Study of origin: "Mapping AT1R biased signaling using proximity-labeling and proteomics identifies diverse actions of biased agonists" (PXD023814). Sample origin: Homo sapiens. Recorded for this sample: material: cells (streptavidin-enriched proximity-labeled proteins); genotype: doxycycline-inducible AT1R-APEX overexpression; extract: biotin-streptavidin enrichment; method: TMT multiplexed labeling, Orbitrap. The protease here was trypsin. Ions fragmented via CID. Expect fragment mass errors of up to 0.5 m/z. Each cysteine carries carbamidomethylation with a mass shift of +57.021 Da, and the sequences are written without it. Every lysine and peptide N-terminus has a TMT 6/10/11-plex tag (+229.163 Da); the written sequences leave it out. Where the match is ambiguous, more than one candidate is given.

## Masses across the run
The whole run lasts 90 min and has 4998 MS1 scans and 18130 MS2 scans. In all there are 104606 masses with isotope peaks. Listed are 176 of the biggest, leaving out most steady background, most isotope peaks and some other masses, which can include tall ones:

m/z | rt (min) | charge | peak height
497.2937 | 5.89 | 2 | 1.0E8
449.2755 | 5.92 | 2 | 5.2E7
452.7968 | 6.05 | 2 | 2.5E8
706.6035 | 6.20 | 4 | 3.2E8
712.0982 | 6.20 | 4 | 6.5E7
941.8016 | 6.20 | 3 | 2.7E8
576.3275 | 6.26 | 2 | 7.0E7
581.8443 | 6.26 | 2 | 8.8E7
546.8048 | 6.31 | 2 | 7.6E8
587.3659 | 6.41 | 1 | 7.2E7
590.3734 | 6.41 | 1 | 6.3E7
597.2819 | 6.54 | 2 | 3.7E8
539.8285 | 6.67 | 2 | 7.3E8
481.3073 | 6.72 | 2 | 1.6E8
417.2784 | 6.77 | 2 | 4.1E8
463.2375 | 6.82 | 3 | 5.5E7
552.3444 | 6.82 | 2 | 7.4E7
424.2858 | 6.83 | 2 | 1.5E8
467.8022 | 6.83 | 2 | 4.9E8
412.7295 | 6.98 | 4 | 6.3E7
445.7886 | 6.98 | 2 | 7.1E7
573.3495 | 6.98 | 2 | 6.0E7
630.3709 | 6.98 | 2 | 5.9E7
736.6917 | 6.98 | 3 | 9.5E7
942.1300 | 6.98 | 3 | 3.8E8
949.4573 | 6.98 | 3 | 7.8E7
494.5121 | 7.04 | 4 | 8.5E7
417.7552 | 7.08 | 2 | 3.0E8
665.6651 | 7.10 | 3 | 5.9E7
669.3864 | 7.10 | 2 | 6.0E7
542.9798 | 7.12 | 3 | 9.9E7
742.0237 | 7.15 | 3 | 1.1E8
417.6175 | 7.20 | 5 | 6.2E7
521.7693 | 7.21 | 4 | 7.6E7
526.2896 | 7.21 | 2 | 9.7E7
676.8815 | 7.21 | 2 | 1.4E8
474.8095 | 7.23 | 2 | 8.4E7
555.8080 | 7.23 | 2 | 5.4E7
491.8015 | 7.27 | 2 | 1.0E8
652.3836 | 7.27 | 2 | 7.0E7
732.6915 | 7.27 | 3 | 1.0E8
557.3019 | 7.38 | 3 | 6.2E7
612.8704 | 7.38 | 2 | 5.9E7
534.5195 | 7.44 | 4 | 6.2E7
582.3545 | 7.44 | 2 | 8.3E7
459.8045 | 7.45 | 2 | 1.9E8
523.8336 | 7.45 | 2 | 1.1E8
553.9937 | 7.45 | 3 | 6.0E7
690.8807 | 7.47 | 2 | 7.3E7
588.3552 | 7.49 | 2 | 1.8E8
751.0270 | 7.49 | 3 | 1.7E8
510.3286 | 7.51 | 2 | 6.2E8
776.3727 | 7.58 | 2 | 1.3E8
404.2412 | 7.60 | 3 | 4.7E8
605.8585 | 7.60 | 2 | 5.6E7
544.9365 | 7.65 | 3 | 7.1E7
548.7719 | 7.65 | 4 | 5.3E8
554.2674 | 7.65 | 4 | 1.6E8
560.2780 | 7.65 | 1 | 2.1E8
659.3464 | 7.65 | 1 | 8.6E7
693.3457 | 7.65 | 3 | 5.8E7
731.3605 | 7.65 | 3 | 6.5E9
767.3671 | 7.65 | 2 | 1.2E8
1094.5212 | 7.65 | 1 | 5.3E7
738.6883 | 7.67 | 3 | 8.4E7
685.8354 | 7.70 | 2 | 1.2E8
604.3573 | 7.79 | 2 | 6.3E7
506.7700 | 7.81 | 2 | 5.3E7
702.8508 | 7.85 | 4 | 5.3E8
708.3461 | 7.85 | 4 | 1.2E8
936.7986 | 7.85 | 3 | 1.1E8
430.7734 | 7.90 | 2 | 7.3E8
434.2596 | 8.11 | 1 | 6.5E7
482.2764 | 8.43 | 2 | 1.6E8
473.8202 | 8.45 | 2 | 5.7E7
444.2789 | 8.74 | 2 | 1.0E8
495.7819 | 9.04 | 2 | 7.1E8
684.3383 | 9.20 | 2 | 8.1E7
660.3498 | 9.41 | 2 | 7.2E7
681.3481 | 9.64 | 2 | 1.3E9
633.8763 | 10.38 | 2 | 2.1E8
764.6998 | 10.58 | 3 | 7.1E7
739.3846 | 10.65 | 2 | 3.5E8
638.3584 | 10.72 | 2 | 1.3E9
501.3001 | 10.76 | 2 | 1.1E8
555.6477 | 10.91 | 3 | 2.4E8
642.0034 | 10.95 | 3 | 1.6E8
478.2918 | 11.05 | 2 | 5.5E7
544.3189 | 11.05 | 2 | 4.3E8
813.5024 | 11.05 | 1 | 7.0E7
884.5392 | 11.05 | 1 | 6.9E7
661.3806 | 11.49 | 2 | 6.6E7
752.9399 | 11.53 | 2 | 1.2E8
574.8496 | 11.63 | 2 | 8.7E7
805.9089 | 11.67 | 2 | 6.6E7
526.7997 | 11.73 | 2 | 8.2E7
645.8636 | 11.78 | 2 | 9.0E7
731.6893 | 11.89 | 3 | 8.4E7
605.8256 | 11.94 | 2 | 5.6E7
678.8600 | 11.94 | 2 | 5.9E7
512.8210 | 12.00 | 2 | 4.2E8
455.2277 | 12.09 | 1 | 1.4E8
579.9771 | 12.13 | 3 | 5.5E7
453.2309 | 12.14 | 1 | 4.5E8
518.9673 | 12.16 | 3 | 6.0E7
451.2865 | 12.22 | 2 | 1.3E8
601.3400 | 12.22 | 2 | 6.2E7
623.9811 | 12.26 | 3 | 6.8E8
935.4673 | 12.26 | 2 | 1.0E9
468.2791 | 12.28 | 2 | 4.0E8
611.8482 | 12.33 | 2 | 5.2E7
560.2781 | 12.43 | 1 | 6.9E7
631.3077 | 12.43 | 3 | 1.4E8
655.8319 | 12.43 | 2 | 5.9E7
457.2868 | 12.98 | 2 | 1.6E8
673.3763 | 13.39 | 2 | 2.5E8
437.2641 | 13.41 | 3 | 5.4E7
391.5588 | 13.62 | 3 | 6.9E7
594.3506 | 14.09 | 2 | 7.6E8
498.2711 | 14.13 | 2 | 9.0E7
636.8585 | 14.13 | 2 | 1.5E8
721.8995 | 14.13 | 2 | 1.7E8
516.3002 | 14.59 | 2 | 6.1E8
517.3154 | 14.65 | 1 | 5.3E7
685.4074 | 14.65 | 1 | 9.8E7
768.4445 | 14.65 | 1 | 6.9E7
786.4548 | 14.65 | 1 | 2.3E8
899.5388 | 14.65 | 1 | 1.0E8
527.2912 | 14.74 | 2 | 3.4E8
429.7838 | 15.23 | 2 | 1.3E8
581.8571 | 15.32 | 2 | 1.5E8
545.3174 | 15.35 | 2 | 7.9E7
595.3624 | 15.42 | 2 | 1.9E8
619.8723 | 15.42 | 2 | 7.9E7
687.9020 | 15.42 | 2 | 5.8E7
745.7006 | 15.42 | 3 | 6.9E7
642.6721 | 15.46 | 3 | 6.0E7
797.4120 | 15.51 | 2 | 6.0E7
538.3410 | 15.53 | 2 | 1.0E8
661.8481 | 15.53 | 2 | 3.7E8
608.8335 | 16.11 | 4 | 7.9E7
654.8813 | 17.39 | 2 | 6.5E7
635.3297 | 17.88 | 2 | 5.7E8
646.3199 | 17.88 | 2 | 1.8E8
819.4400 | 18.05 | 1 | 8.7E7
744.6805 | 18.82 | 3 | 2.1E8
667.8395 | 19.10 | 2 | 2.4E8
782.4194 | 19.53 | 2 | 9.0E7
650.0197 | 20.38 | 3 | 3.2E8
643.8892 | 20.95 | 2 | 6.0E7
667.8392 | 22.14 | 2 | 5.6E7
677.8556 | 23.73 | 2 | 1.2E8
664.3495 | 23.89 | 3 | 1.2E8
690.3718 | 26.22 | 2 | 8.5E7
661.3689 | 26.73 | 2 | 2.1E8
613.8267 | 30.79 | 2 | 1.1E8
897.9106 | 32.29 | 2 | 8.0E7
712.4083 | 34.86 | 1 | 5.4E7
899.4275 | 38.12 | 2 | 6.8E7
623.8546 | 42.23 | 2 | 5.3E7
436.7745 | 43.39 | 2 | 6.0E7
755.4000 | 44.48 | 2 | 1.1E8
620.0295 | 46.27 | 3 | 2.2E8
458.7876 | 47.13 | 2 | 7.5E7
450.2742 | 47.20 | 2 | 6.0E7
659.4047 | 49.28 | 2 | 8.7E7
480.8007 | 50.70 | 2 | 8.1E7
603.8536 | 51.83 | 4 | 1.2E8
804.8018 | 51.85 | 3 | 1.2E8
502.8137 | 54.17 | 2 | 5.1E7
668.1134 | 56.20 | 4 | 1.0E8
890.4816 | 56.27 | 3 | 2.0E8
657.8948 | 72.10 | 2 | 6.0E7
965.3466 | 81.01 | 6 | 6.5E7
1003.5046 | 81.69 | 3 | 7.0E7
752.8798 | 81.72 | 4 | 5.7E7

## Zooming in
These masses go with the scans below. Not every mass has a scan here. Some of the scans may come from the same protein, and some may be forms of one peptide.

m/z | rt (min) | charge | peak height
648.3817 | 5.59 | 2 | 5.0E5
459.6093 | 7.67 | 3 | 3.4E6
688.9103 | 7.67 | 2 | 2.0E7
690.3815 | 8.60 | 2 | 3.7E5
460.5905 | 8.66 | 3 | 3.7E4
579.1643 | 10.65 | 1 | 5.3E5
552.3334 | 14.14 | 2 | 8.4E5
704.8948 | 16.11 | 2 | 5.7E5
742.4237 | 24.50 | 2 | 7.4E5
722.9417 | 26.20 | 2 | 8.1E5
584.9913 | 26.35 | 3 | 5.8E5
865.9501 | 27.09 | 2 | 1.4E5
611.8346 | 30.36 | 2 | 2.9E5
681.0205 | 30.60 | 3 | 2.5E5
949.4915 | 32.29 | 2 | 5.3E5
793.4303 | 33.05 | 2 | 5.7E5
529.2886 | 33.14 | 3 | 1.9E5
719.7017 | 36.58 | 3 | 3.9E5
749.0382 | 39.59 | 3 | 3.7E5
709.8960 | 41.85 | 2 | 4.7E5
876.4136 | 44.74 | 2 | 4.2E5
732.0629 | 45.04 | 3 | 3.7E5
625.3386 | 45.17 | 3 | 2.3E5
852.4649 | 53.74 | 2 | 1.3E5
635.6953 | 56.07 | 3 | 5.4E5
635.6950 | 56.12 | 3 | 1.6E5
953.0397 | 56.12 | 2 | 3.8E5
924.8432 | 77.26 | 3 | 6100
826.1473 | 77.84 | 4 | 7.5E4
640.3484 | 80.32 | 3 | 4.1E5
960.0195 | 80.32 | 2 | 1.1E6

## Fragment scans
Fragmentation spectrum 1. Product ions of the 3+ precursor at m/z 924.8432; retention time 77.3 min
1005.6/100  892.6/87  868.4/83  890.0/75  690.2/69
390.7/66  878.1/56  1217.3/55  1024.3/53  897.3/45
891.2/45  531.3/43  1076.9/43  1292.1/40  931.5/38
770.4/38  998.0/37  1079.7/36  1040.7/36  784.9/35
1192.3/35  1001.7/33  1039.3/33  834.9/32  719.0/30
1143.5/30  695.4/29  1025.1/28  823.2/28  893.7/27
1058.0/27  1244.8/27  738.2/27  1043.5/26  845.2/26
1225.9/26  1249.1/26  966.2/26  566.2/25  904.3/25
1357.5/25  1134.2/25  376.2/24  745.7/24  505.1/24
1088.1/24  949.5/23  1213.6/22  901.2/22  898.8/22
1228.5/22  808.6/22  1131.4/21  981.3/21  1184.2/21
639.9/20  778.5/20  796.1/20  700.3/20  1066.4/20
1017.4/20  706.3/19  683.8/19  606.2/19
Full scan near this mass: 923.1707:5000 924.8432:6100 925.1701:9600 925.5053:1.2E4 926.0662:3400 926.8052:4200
Ions assigned: -
Hits: not identified

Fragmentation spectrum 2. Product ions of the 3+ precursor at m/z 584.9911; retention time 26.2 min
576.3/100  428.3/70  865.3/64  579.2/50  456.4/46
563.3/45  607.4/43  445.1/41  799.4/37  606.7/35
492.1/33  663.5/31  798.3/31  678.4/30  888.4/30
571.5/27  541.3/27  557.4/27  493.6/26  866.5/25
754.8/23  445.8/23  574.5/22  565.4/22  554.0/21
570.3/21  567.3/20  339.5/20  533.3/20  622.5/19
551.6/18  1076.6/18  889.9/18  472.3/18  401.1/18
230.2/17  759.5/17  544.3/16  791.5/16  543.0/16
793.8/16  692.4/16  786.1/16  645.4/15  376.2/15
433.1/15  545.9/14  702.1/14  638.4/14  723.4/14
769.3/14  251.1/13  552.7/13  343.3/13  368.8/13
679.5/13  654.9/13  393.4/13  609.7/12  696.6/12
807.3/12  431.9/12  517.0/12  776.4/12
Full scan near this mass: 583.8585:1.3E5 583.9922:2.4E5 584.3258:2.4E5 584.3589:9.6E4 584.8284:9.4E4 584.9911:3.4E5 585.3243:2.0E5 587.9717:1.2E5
Ions assigned:
| m/z | ion |
|---|---|
| 428.3 | y4 |
| 445.1 | y8++ or b2 |
| 541.3 | y5 |
| 579.2 | prec-H2O+++ |
| 606.7 | b8++ |
| 663.5 | b9++ |
| 678.4 | y6 |
| 679.5 | y6 isotope |
| 791.5 | y7 |
| 865.3 | b5 |
| 888.4 | y8 |
Hits: {"SQYQEPLHLPGVR": "98%"}
Protein: Propionyl-CoA carboxylase alpha chain, mitochondrial (PCCA, P05165)

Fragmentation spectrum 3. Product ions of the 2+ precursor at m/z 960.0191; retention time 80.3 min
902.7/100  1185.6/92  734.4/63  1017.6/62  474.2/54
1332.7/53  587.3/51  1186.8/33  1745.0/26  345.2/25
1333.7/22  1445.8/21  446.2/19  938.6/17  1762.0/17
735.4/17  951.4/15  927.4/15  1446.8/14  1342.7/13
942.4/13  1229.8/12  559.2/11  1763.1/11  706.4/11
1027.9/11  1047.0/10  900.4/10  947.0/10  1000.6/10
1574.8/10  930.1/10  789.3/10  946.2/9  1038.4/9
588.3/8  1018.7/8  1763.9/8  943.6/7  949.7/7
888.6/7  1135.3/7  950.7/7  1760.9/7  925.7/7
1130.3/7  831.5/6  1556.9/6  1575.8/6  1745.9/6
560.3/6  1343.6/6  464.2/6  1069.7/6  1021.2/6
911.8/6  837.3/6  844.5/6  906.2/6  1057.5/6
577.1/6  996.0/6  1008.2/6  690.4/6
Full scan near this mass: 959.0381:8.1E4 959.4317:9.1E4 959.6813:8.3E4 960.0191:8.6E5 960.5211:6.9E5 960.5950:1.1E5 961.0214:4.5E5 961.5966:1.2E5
Ions assigned:
| m/z | ion |
|---|---|
| 345.2 | b1 |
| 446.2 | a2 or y4-H2O |
| 464.2 | y4 |
| 474.2 | b2 |
| 559.2 | y5-H2O or a3 |
| 587.3 | b3 |
| 588.3 | b3 isotope |
| 690.4 | y6 |
| 706.4 | a4 |
| 734.4 | b4 |
| 735.4 | b4 isotope |
| 831.5 | b5 |
| 902.7 | y8 |
| 951.4 | prec-H2O++ |
| 1000.6 | y9-NH3 |
| 1017.6 | y9 |
| 1018.7 | y9 isotope |
| 1185.6 | y11 |
| 1186.8 | y11 isotope |
| 1229.8 | b9 |
| 1332.7 | y12 |
| 1333.7 | y12 isotope |
| 1342.7 | b10 |
| 1343.6 | b10 isotope |
| 1445.8 | y13 |
| 1446.8 | y13 isotope |
| 1556.9 | y14-H2O |
| 1574.8 | y14 |
| 1575.8 | y14 isotope |
| 1745.0 | b14 |
| 1745.9 | b14 isotope |
Hits: {"DEIFPADLVLLSSDR": "99%"}
Protein: Phospholipid-transporting ATPase IF (ATP11B, Q9Y2G3)

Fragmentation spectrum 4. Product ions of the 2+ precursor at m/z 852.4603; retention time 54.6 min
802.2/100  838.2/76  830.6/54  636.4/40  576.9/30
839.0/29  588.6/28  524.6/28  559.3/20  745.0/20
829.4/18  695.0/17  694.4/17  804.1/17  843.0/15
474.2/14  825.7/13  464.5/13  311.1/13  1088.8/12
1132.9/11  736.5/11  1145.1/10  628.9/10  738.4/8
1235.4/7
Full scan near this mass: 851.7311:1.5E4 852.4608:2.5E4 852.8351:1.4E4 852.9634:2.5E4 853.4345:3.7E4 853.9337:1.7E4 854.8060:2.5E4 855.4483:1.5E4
Ions assigned: -
Hits: no confident match

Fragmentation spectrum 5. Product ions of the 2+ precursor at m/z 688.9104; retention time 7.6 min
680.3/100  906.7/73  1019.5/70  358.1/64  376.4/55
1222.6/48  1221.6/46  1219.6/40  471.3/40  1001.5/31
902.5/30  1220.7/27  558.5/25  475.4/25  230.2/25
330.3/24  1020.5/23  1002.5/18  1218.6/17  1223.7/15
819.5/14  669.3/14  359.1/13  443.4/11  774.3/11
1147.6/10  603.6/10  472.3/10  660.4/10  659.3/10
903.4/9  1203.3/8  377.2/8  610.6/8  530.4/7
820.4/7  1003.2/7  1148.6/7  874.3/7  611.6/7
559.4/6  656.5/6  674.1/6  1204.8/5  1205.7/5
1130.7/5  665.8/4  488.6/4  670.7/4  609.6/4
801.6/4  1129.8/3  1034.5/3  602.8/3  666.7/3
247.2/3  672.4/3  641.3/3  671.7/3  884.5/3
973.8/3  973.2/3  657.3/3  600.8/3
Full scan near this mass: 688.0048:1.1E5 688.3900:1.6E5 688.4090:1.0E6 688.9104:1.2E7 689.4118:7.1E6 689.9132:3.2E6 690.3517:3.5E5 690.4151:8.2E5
Ions assigned:
| m/z | ion |
|---|---|
| 330.3 | a1 |
| 358.1 | b1 |
| 359.1 | b1 isotope |
| 376.4 | y1 |
| 377.2 | y1 isotope |
| 443.4 | a2 |
| 471.3 | b2 |
| 472.3 | b2 isotope |
| 475.4 | y2 |
| 530.4 | a3 |
| 558.5 | b3 |
| 559.4 | b3 isotope |
| 603.6 | y3 |
| 659.3 | a4 |
| 669.3 | b4-H2O |
| 672.4 | y4-H2O |
| 680.3 | prec-H2O++ |
| 774.3 | b5 |
| 819.5 | y5 |
| 820.4 | y5 isotope |
| 884.5 | b6-H2O |
| 902.5 | b6 |
| 903.4 | b6 isotope |
| 906.7 | y6 |
| 1001.5 | b7 |
| 1002.5 | b7 isotope |
| 1019.5 | y7 |
| 1020.5 | y7 isotope |
Hits: {"QLSESQVK": "99%"}
Protein: Serine/threonine-protein phosphatase 2A catalytic subunit alpha isoform (PPP2CA, P67775)

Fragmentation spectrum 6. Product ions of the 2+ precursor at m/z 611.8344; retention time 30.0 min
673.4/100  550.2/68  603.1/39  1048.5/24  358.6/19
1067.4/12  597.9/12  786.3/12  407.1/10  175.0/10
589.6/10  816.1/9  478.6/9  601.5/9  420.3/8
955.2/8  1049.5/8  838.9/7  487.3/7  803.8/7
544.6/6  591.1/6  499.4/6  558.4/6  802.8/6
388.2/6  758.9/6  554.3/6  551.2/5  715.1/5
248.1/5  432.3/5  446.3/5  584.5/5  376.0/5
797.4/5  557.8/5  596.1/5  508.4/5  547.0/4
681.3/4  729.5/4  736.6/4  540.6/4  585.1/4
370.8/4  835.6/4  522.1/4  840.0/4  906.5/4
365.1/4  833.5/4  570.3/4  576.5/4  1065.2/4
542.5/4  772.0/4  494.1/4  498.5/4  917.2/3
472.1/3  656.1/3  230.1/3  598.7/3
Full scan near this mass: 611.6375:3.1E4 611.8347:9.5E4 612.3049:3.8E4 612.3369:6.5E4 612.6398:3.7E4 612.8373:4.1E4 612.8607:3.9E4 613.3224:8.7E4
Ions assigned:
| m/z | ion |
|---|---|
| 175.0 | y1 |
| 388.2 | b2 |
| 420.3 | y3-NH3 |
| 487.3 | b3 |
| 550.2 | y4 |
| 551.2 | y4 isotope |
| 558.4 | b4 |
| 603.1 | prec-H2O++ |
| 673.4 | b5 |
| 786.3 | b6 |
| 906.5 | y8 |
| 1048.5 | b8 |
| 1049.5 | b8 isotope |
Hits: {"SAVADIFDR": "99%"}
Protein: Dystonin (DST, Q03001)

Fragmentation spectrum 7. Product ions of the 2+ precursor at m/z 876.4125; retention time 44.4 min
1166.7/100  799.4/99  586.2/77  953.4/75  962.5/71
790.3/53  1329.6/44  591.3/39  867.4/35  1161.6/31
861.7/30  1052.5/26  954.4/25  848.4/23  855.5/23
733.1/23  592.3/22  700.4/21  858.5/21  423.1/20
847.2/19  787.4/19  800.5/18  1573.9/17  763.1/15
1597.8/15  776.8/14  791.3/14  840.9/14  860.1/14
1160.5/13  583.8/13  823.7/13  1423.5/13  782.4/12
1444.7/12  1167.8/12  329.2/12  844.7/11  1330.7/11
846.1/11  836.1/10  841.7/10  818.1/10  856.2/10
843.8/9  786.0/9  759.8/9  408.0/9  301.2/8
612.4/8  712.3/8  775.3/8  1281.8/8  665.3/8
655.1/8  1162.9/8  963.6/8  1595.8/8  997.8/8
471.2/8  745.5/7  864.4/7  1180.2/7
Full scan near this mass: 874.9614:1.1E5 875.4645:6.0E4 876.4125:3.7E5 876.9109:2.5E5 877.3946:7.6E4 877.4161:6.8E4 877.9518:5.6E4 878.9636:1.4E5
Ions assigned:
| m/z | ion |
|---|---|
| 423.1 | y3 |
| 471.2 | b2 |
| 586.2 | y4 |
| 700.4 | b4 |
| 733.1 | y5 |
| 782.4 | b5-NH3 |
| 790.3 | y6 |
| 791.3 | y6 isotope |
| 799.4 | b5 |
| 800.5 | b5 isotope |
| 867.4 | prec-H2O++ |
| 953.4 | y7 |
| 954.4 | y7 isotope |
| 962.5 | b6 |
| 963.6 | b6 isotope |
| 1052.5 | y8 |
| 1166.7 | b8 |
| 1167.8 | b8 isotope |
| 1329.6 | b9 |
| 1330.7 | b9 isotope |
| 1444.7 | b10 |
| 1573.9 | b11 |
Hits: {"QITQVYGFYDEC": "99%"}
Protein: Serine/threonine-protein phosphatase 2A catalytic subunit alpha isoform (PPP2CA, P67775) (or a close relative)

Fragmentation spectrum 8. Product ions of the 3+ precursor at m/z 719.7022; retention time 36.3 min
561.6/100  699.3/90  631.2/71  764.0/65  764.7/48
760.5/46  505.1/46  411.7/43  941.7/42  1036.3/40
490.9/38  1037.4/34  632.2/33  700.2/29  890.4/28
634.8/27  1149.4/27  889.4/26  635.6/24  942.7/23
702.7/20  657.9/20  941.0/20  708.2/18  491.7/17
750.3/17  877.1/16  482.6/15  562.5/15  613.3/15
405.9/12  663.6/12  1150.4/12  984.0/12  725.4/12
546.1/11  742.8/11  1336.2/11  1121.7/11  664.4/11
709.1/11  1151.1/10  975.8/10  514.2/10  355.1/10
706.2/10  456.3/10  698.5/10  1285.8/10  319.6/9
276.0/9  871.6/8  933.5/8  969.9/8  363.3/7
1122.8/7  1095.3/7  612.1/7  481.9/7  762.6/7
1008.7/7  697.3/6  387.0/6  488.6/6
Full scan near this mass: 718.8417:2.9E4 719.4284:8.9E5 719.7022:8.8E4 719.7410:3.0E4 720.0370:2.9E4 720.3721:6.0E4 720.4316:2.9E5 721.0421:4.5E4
Ions assigned:
| m/z | ion |
|---|---|
| 276.0 | y2 |
| 363.3 | b5++ |
| 387.0 | y3-H2O |
| 411.7 | b6++ |
| 505.1 | b7++ |
| 514.2 | b3 |
| 561.6 | b8++ |
| 631.2 | y5 |
| 632.2 | y5 isotope |
| 634.8 | b9++ |
| 697.3 | a5 |
| 699.3 | b10++ |
| 725.4 | b5 |
| 760.5 | y6 |
| 764.0 | b11++ |
| 877.1 | b13++ |
| 889.4 | y7 |
| 941.7 | b14++ |
| 1036.3 | y8 |
| 1121.7 | b8 |
| 1122.8 | b8 isotope |
| 1149.4 | y9 |
| 1150.4 | y9 isotope |
Hits: {"RGAPNPWLFEEPEETR": "99%"}
Protein: Syntaxin-8 (STX8, Q9UNK0)

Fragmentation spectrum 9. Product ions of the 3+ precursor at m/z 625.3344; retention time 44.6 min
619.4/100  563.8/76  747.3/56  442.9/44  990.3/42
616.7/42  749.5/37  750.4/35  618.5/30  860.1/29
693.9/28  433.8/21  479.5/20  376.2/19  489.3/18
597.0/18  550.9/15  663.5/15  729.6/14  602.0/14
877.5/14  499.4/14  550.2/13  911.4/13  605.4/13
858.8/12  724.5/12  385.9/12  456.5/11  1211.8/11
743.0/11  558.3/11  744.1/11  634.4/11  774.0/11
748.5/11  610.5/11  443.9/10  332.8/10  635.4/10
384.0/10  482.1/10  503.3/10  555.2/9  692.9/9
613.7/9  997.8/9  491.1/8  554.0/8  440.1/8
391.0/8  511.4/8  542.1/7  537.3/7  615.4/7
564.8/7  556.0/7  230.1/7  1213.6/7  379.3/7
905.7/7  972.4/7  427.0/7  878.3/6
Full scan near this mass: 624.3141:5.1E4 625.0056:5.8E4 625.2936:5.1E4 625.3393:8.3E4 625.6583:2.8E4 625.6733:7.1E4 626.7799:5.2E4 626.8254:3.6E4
Ions assigned:
| m/z | ion |
|---|---|
| 376.2 | y1 |
| 442.9 | y5++ |
| 489.3 | y2 |
| 499.4 | y6++ |
| 503.3 | b2 |
| 563.8 | y7++ |
| 618.5 | y3 |
| 619.4 | prec-H2O+++ |
| 634.4 | b3 |
| 743.0 | y10++ |
| 747.3 | y4 |
| 748.5 | y4 isotope |
| 749.5 | b4 or b10++ |
| 877.5 | b5 |
| 878.3 | b5 isotope |
| 972.4 | b6-H2O |
| 990.3 | b6 |
Hits: {"CLMDQLHEELK": "99%"}
Protein: Ubiquitin carboxyl-terminal hydrolase 20 (USP20, Q9Y2K6)

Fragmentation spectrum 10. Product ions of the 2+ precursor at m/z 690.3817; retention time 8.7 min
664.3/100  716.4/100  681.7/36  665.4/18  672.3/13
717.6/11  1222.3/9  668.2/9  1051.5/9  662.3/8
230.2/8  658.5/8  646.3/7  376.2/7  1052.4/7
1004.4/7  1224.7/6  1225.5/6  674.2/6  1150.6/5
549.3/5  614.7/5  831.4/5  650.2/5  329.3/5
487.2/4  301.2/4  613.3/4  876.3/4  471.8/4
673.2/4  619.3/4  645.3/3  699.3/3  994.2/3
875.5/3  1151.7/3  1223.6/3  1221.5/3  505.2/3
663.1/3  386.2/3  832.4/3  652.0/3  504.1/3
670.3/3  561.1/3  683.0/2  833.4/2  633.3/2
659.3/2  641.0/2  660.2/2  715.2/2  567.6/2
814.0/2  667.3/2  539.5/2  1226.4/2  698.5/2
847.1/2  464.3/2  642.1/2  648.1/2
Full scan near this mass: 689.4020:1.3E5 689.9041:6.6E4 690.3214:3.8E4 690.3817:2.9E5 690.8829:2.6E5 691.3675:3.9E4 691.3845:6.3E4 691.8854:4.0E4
Ions assigned:
| m/z | ion |
|---|---|
| 301.2 | a1 |
| 329.3 | b1 |
| 376.2 | y1 |
| 386.2 | b2 |
| 505.2 | y2 |
| 549.3 | b3 |
| 619.3 | y3 |
| 646.3 | b4-H2O |
| 664.3 | b4 |
| 665.4 | b4 isotope |
| 681.7 | prec-H2O++ |
| 699.3 | y4-NH3 |
| 716.4 | y4 |
| 717.6 | y4 isotope |
| 831.4 | y5 |
| 832.4 | y5 isotope |
| 875.5 | b6 |
| 1004.4 | b7 |
| 1051.5 | y7 |
| 1052.4 | y7 isotope |
Hits: {"VGYDPNEK": "99%"}
Protein: Propionyl-CoA carboxylase alpha chain, mitochondrial (PCCA, P05165)

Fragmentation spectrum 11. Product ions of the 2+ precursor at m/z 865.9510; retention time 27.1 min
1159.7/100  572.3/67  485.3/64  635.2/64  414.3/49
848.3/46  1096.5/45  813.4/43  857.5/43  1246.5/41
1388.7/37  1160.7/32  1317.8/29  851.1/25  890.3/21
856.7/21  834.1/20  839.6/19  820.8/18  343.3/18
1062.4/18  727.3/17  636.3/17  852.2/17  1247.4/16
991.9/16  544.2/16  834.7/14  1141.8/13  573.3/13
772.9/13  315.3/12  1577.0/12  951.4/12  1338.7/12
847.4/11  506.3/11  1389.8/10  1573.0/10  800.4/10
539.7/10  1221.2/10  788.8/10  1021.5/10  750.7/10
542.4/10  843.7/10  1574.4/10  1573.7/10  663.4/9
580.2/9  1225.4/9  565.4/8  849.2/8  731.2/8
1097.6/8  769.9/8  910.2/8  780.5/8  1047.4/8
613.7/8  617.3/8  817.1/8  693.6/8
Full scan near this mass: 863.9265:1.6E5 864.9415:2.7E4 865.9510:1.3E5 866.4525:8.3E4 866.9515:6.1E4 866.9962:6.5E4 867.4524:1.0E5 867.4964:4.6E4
Ions assigned:
| m/z | ion |
|---|---|
| 315.3 | a1 |
| 343.3 | b1 |
| 414.3 | b2 |
| 485.3 | b3 |
| 506.3 | y4 |
| 544.2 | a4 |
| 572.3 | b4 |
| 573.3 | b4 isotope |
| 580.2 | y10++ |
| 617.3 | y5-H2O |
| 635.2 | y5 |
| 636.3 | y5 isotope |
| 856.7 | prec-H2O++ |
| 1062.4 | y9 |
| 1096.5 | b9 |
| 1097.6 | b9 isotope |
| 1159.7 | y10 |
| 1160.7 | y10 isotope |
| 1225.4 | b10 |
| 1246.5 | y11 |
| 1247.4 | y11 isotope |
| 1317.8 | y12 |
| 1338.7 | b11 |
| 1388.7 | y13 |
| 1389.8 | y13 isotope |
Hits: {"IAASPPNTDELMSR": "99%"}
Protein: TGF-beta-activated kinase 1 and MAP3K7-binding protein 2 (TAB2, Q9NYJ8)

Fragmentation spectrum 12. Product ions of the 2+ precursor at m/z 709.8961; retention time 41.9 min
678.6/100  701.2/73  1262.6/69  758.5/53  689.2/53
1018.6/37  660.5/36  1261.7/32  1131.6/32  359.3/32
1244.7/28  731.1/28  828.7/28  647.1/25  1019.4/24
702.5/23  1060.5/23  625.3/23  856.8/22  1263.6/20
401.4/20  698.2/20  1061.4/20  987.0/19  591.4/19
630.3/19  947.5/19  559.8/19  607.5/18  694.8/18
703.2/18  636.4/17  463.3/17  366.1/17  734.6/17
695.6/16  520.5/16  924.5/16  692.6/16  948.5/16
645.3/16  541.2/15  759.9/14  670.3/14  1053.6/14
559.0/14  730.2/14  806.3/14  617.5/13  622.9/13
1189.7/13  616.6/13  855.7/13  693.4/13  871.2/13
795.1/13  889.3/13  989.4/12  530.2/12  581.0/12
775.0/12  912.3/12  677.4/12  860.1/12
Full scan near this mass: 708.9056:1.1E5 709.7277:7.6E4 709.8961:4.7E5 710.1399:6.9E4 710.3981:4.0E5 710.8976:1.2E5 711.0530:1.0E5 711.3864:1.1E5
Ions assigned:
| m/z | ion |
|---|---|
| 359.3 | b1 |
| 401.4 | y3 |
| 530.2 | y4 |
| 630.3 | b4 |
| 701.2 | prec-H2O++ |
| 758.5 | b5 |
| 947.5 | y8 |
| 1018.6 | b7 |
| 1060.5 | y9 |
| 1061.4 | y9 isotope |
| 1131.6 | b8 |
| 1244.7 | b9 |
Hits: {"ELSAQMELLR": "99%"}
Protein: Centrosome-associated protein CEP250 (CEP250, Q9BV73)

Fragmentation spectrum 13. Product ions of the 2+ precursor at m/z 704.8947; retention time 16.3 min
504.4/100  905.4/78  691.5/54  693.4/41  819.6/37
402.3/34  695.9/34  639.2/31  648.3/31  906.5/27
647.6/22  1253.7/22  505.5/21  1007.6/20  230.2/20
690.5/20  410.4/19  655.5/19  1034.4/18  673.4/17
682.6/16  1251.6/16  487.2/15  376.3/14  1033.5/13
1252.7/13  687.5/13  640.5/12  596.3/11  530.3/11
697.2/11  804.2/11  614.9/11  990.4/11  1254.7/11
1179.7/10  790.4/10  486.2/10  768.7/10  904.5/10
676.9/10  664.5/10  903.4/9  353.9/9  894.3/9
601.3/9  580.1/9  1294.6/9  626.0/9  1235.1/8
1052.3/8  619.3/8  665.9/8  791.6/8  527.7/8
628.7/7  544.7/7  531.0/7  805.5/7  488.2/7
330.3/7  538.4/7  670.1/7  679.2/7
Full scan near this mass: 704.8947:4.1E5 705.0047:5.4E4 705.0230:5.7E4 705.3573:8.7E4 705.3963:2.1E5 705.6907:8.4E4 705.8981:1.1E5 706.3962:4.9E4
Ions assigned:
| m/z | ion |
|---|---|
| 376.3 | y1 |
| 402.3 | b2 |
| 487.2 | y2-NH3 |
| 488.2 | y2-NH3 isotope |
| 504.4 | y2 |
| 505.5 | y2 isotope |
| 530.3 | b3 |
| 601.3 | y3-H2O |
| 619.3 | y3 |
| 695.9 | prec-H2O++ |
| 790.4 | b5 |
| 905.4 | b6 |
| 906.5 | b6 isotope |
| 1007.6 | y6 |
| 1033.5 | b7 |
Hits: {"GDQLFDQK": "95%"}
Protein: Transcription termination factor 2 (TTF2, Q9UNY4)

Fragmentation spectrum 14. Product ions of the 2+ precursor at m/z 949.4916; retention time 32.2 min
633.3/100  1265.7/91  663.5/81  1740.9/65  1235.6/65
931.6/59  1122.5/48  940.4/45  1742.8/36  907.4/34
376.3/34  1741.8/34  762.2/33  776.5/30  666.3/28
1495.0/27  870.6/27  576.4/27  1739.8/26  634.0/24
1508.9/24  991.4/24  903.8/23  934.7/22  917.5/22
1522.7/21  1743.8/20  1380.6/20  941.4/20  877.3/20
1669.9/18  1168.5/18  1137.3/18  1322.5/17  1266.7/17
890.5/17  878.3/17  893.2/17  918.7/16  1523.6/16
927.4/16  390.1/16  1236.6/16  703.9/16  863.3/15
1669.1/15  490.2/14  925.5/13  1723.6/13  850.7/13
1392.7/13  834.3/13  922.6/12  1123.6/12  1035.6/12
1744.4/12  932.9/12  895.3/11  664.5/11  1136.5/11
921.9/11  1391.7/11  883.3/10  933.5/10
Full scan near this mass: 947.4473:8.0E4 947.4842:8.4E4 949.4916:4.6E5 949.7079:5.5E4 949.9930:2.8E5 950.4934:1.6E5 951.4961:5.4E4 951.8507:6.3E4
Ions assigned:
| m/z | ion |
|---|---|
| 376.3 | y1 |
| 390.1 | b1 |
| 490.2 | a2 |
| 576.4 | y3 |
| 633.3 | b3 |
| 663.5 | y4 |
| 664.5 | y4 isotope |
| 762.2 | b4 |
| 776.5 | y5 |
| 863.3 | b5 |
| 890.5 | y6-NH3 |
| 907.4 | y6 |
| 940.4 | prec-H2O++ |
| 991.4 | b6 |
| 1035.6 | y7 |
| 1122.5 | b7 |
| 1123.6 | b7 isotope |
| 1136.5 | y8 |
| 1235.6 | b8 |
| 1236.6 | b8 isotope |
| 1265.7 | y9 |
| 1266.7 | y9 isotope |
| 1322.5 | b9 |
| 1392.7 | b10-NH3 |
| 1508.9 | y11 |
| 1522.7 | b11 |
| 1523.6 | b11 isotope |
Hits: {"CQDETQMISSLK": "99%"}
Protein: Epidermal growth factor receptor substrate 15-like 1 (EPS15L1, Q9UBC2)

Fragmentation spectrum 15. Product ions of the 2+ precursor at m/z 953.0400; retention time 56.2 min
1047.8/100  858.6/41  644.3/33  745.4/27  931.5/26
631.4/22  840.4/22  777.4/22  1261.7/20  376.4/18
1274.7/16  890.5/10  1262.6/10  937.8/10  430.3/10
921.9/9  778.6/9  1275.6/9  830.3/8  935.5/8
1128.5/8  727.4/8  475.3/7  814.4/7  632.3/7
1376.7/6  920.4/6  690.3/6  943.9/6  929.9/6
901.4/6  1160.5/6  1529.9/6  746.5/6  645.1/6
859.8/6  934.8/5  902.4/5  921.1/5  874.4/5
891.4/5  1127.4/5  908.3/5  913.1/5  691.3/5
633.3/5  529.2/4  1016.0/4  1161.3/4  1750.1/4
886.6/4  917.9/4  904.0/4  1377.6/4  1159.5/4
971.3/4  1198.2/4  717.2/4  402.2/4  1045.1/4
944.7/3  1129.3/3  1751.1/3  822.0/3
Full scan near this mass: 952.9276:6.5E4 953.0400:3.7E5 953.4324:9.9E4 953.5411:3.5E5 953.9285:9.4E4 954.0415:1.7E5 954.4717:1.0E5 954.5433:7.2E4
Ions assigned:
| m/z | ion |
|---|---|
| 376.4 | y1 |
| 402.2 | a2 |
| 430.3 | b2 |
| 475.3 | y2 |
| 529.2 | b3 |
| 631.4 | y4 |
| 632.3 | y4 isotope |
| 644.3 | b4 |
| 727.4 | b5-H2O |
| 745.4 | b5 |
| 746.5 | y5 |
| 840.4 | b6-H2O |
| 858.6 | b6 |
| 1047.8 | y8 |
| 1159.5 | b9 |
| 1261.7 | y10 |
| 1262.6 | y10 isotope |
| 1274.7 | b10 |
| 1275.6 | b10 isotope |
| 1376.7 | y11 |
| 1377.6 | y11 isotope |
| 1529.9 | b13 |
Hits: {"AEVN(deam)TIPGFDGVVK": "99%"}
Protein: Propionyl-CoA carboxylase alpha chain, mitochondrial (PCCA, P05165)

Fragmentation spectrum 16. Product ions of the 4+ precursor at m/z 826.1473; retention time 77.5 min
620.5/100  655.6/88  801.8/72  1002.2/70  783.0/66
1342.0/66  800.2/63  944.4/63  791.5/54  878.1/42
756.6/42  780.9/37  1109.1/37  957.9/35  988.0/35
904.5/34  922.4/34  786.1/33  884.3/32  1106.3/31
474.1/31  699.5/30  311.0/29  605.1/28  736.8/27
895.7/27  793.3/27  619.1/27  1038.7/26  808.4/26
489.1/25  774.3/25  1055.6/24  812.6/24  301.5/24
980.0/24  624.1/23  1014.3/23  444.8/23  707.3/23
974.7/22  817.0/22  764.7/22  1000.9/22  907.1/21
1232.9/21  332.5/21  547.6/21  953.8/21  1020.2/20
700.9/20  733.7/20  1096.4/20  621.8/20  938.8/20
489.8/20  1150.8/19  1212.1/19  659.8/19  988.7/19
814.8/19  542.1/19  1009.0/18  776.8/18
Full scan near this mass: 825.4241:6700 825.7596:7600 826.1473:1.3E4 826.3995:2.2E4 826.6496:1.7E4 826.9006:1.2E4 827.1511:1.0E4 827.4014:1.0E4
Ions assigned:
| m/z | ion |
|---|---|
| 311.0 | y3++ |
| 620.5 | y3 |
| 655.6 | y10++ |
| 774.3 | b5 |
| 800.2 | y13++ |
| 944.4 | b15-H2O++ |
| 953.8 | b15++ |
| 988.0 | b16-H2O++ |
| 1038.7 | b17-H2O++ |
| 1342.0 | b23++ |
Hits: {"GDPFQNDPFAEQQTTSTDPFGGDPFK": "60%"}
Protein: Epidermal growth factor receptor substrate 15-like 1 (EPS15L1, Q9UBC2), if the peptide is right

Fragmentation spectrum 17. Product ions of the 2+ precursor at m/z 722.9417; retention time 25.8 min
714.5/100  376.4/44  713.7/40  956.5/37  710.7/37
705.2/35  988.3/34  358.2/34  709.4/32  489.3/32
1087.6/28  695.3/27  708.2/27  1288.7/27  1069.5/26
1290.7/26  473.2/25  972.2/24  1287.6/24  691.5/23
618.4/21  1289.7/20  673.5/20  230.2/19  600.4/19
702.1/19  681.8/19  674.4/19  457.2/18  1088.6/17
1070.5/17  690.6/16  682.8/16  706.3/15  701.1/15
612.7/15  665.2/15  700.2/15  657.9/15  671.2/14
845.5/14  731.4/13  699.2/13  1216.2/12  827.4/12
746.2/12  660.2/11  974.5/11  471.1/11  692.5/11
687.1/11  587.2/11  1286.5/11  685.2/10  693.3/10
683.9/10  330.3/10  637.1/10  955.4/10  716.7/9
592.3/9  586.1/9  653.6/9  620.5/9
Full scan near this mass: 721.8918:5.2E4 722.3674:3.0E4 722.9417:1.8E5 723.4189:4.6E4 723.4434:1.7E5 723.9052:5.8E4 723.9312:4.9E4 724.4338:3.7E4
Ions assigned:
| m/z | ion |
|---|---|
| 358.2 | b1 |
| 376.4 | y1 |
| 457.2 | b2 |
| 489.3 | y2 |
| 618.4 | y3 |
| 713.7 | prec-H2O++ |
| 731.4 | y4 |
| 827.4 | b5 |
| 956.5 | b6 |
| 1069.5 | b7 |
| 1070.5 | b7 isotope |
| 1087.6 | y7 |
| 1088.6 | y7 isotope |
Hits: {"QVQELELK": "65%", "QLENLIEK": "5%", "AGIEVQEIK": "5%"}
Protein: Carboxyl-terminal PDZ ligand of neuronal nitric oxide synthase protein (NOS1AP, O75052), if the peptide is right

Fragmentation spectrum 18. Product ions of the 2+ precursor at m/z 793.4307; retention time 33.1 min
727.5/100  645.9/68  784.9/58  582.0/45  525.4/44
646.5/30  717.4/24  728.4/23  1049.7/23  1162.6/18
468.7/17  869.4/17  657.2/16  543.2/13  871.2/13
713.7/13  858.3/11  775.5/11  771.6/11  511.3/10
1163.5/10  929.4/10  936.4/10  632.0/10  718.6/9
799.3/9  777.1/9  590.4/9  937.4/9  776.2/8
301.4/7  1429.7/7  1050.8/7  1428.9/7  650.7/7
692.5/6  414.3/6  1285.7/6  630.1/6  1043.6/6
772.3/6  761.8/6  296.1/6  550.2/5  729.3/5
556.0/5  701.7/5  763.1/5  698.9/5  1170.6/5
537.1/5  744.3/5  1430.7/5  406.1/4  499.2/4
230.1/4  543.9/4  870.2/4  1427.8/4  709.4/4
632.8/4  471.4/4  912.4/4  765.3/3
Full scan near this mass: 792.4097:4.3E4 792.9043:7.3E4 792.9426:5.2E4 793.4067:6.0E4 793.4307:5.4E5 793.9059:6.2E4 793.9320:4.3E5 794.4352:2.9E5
Ions assigned:
| m/z | ion |
|---|---|
| 296.1 | y2 |
| 301.4 | a1 |
| 406.1 | y3-H2O |
| 468.7 | b7++ |
| 471.4 | a3 |
| 499.2 | b3 |
| 525.4 | b8++ |
| 537.1 | y4 |
| 582.0 | b9++ |
| 645.9 | b10++ |
| 727.5 | b11++ |
| 784.9 | prec-H2O++ |
| 799.3 | b6 |
| 858.3 | y7 |
| 936.4 | b7 |
| 1049.7 | b8 |
| 1050.8 | b8 isotope |
| 1162.6 | b9 |
| 1163.5 | b9 isotope |
Hits: {"VAVNDAHLLQYN": "98%"}
Protein: Galectin-3 (LGALS3, P17931)

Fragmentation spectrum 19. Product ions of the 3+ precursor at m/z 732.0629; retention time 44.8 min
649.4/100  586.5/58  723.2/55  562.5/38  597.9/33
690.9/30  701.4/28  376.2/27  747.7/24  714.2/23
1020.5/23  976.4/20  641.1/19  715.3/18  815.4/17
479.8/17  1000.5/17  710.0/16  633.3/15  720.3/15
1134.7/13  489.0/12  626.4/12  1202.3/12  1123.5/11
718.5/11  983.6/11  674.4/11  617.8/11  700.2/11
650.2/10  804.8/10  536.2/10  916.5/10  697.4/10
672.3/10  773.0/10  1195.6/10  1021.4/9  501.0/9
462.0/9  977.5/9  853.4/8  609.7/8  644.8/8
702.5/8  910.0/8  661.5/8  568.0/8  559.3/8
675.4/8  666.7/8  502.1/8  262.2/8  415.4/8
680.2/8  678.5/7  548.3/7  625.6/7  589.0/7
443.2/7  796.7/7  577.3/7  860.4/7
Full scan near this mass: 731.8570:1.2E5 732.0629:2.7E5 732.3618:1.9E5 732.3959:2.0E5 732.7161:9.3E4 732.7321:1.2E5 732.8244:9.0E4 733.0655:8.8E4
Ions assigned:
| m/z | ion |
|---|---|
| 376.2 | y1 |
| 479.8 | b8-H2O++ |
| 489.0 | b8++ |
| 536.2 | y8++ |
| 562.5 | b9++ |
| 586.5 | y3 |
| 589.0 | b10-H2O++ |
| 597.9 | b10++ |
| 609.7 | y9++ |
| 626.4 | b11++ |
| 701.4 | y4 |
| 702.5 | y4 isotope |
| 710.0 | y11++ |
| 804.8 | b14++ |
| 815.4 | y5 |
| 853.4 | y14++ or b15++ |
| 910.0 | b16++ |
| 976.4 | b8 |
| 977.5 | b8 isotope |
| 1000.5 | y7 |
| 1123.5 | b9 |
Hits: {"SATADTSIFAGQNDPLK": "99%"}
Protein: Microtubule-associated protein 4 (MAP4, P27816)

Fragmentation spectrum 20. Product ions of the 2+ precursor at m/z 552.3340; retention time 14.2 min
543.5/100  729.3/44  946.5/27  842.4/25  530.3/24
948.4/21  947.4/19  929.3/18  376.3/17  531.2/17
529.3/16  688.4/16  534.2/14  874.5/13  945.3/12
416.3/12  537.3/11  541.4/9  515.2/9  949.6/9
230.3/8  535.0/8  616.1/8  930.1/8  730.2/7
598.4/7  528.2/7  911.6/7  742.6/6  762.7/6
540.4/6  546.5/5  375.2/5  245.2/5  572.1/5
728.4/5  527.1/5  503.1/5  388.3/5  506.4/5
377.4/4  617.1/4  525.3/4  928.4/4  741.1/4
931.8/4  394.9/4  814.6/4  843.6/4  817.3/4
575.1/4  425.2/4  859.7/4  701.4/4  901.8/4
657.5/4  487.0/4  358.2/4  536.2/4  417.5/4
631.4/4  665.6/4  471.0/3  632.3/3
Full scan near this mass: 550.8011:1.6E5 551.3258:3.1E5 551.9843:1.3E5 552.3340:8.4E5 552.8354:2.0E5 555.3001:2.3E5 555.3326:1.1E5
Ions assigned:
| m/z | ion |
|---|---|
| 358.2 | y3-NH3 |
| 375.2 | y3 |
| 388.3 | a2 |
| 416.3 | b2 |
| 417.5 | b2 isotope |
| 515.2 | b3 |
| 543.5 | prec-H2O++ |
| 598.4 | b4-H2O |
| 616.1 | b4 |
| 688.4 | y6 |
| 729.3 | b5 |
| 730.2 | b5 isotope |
| 817.3 | y7 |
| 842.4 | b6 |
| 929.3 | b7 |
| 930.1 | b7 isotope |
Hits: {"GEVTLLSR": "99%"}
Protein: eIF-2-alpha kinase GCN2 (EIF2AK4, Q9P2K8)

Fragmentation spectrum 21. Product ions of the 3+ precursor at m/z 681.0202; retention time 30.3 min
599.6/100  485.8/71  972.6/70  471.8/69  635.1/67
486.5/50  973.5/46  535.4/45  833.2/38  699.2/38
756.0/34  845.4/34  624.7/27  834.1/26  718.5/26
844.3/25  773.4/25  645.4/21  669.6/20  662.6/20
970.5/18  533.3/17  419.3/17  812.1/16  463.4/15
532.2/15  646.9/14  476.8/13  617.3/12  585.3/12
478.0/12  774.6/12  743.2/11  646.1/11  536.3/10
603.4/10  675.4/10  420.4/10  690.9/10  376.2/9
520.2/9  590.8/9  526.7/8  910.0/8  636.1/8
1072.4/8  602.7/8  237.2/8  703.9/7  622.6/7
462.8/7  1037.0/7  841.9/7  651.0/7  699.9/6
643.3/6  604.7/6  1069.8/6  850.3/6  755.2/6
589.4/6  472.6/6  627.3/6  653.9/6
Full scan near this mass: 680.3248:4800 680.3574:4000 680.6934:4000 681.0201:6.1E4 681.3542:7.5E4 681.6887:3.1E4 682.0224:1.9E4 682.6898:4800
Ions assigned:
| m/z | ion |
|---|---|
| 419.3 | y3 |
| 485.8 | b6++ |
| 532.2 | y4 |
| 535.4 | b7++ |
| 589.4 | b3 |
| 599.6 | b8++ |
| 627.3 | y5-H2O |
| 635.1 | b9++ |
| 645.4 | y5 |
| 662.6 | y11++ |
| 699.2 | b10++ |
| 773.4 | y6 |
| 812.1 | b12++ |
| 833.2 | b5 |
| 834.1 | b5 isotope |
| 970.5 | b6 |
| 972.6 | y8 |
| 973.5 | y8 isotope |
Hits: {"QACEDHVQAQILPFR": "99%"}
Protein: Cullin-4A (CUL4A, Q13619)

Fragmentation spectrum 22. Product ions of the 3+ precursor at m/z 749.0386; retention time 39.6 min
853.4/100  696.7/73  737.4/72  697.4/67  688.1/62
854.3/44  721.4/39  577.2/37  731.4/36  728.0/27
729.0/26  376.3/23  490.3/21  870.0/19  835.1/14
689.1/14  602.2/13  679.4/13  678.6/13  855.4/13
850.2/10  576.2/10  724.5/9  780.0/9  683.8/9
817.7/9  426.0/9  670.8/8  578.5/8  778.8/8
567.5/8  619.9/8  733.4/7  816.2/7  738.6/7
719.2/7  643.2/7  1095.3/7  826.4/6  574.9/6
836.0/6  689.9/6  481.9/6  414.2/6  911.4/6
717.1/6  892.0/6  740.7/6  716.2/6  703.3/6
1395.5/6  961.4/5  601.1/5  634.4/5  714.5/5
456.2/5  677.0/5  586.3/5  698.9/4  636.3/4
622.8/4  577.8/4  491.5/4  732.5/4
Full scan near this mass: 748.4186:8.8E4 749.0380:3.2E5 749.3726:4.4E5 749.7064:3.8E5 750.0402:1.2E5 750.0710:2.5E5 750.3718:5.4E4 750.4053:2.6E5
Ions assigned:
| m/z | ion |
|---|---|
| 376.3 | y1 |
| 426.0 | y6++ |
| 490.3 | y2 |
| 491.5 | y2 isotope |
| 576.2 | y9++ or b9++ |
| 577.2 | y3 or b3 |
| 619.9 | y10++ |
| 678.6 | y4 |
| 696.7 | y12++ |
| 724.5 | b4 |
| 835.1 | y14++ or b14++ |
| 850.2 | y6 |
| 853.4 | b5 |
| 854.3 | b5 isotope |
| 961.4 | y7-H2O |
| 1395.5 | b11 |
Hits: {"VTFFEPGSGDEN(deam)GTSNK": "85%", "VTFFEPGSGDENGTSN(deam)K": "10%"}
Protein: Double-stranded RNA-binding protein Staufen homolog 1 (STAU1, O95793)

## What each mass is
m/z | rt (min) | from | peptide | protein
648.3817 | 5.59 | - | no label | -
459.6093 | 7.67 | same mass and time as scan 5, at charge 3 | QLSESQVK | PPP2CA
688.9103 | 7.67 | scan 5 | QLSESQVK | PPP2CA
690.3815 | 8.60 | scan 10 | VGYDPNEK | PCCA
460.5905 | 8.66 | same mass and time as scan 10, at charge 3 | VGYDPNEK | PCCA
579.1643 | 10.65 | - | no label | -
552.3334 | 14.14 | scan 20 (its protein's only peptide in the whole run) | GEVTLLSR | EIF2AK4 (rests on one peptide)
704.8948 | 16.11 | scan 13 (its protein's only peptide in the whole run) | GDQLFDQK | TTF2 (rests on one peptide)
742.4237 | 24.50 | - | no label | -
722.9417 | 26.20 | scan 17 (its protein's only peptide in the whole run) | QVQELELK (uncertain) | NOS1AP, if the peptide is right (rests on one peptide)
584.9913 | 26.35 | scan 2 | SQYQEPLHLPGVR | PCCA
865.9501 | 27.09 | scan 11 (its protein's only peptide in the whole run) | IAASPPNTDELMSR | TAB2 (rests on one peptide)
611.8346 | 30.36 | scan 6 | SAVADIFDR | DST
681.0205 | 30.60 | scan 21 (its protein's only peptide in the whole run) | QACEDHVQAQILPFR | CUL4A (rests on one peptide)
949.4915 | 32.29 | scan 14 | CQDETQMISSLK | EPS15L1
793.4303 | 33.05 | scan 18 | VAVNDAHLLQYN | LGALS3
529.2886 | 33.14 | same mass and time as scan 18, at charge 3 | VAVNDAHLLQYN | LGALS3
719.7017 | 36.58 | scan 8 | RGAPNPWLFEEPEETR | STX8
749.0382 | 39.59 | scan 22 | VTFFEPGSGDEN(deam)GTSNK (site uncertain) | STAU1
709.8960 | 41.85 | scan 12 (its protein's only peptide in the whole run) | ELSAQMELLR | CEP250 (rests on one peptide)
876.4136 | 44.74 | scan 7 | QITQVYGFYDEC | PPP2CA (or a close relative)
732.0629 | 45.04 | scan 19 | SATADTSIFAGQNDPLK | MAP4
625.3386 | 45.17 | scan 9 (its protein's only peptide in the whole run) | CLMDQLHEELK | USP20 (rests on one peptide)
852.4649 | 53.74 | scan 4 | no label | -
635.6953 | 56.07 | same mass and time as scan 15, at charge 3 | AEVN(deam)TIPGFDGVVK | PCCA
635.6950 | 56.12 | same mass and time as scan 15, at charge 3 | AEVN(deam)TIPGFDGVVK | PCCA
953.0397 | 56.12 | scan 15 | AEVN(deam)TIPGFDGVVK | PCCA
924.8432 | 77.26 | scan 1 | no label | -
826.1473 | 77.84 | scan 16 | GDPFQNDPFAEQQTTSTDPFGGDPFK (uncertain) | EPS15L1, if the peptide is right
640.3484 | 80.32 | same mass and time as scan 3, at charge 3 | DEIFPADLVLLSSDR | ATP11B
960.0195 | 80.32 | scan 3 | DEIFPADLVLLSSDR | ATP11B

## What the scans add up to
- Scans 2, 10 and 15: 3 peptides of Propionyl-CoA carboxylase alpha chain, mitochondrial (PCCA, P05165). These scans cover residues 54-61, 187-200 and 418-430 of its 728 residues.
- Scans 5 and 7: 2 peptides of Serine/threonine-protein phosphatase 2A catalytic subunit alpha isoform (PPP2CA, P67775). These scans cover residues 22-29 and 122-133 of its 309 residues. 1 of the peptides could also come from a close relative.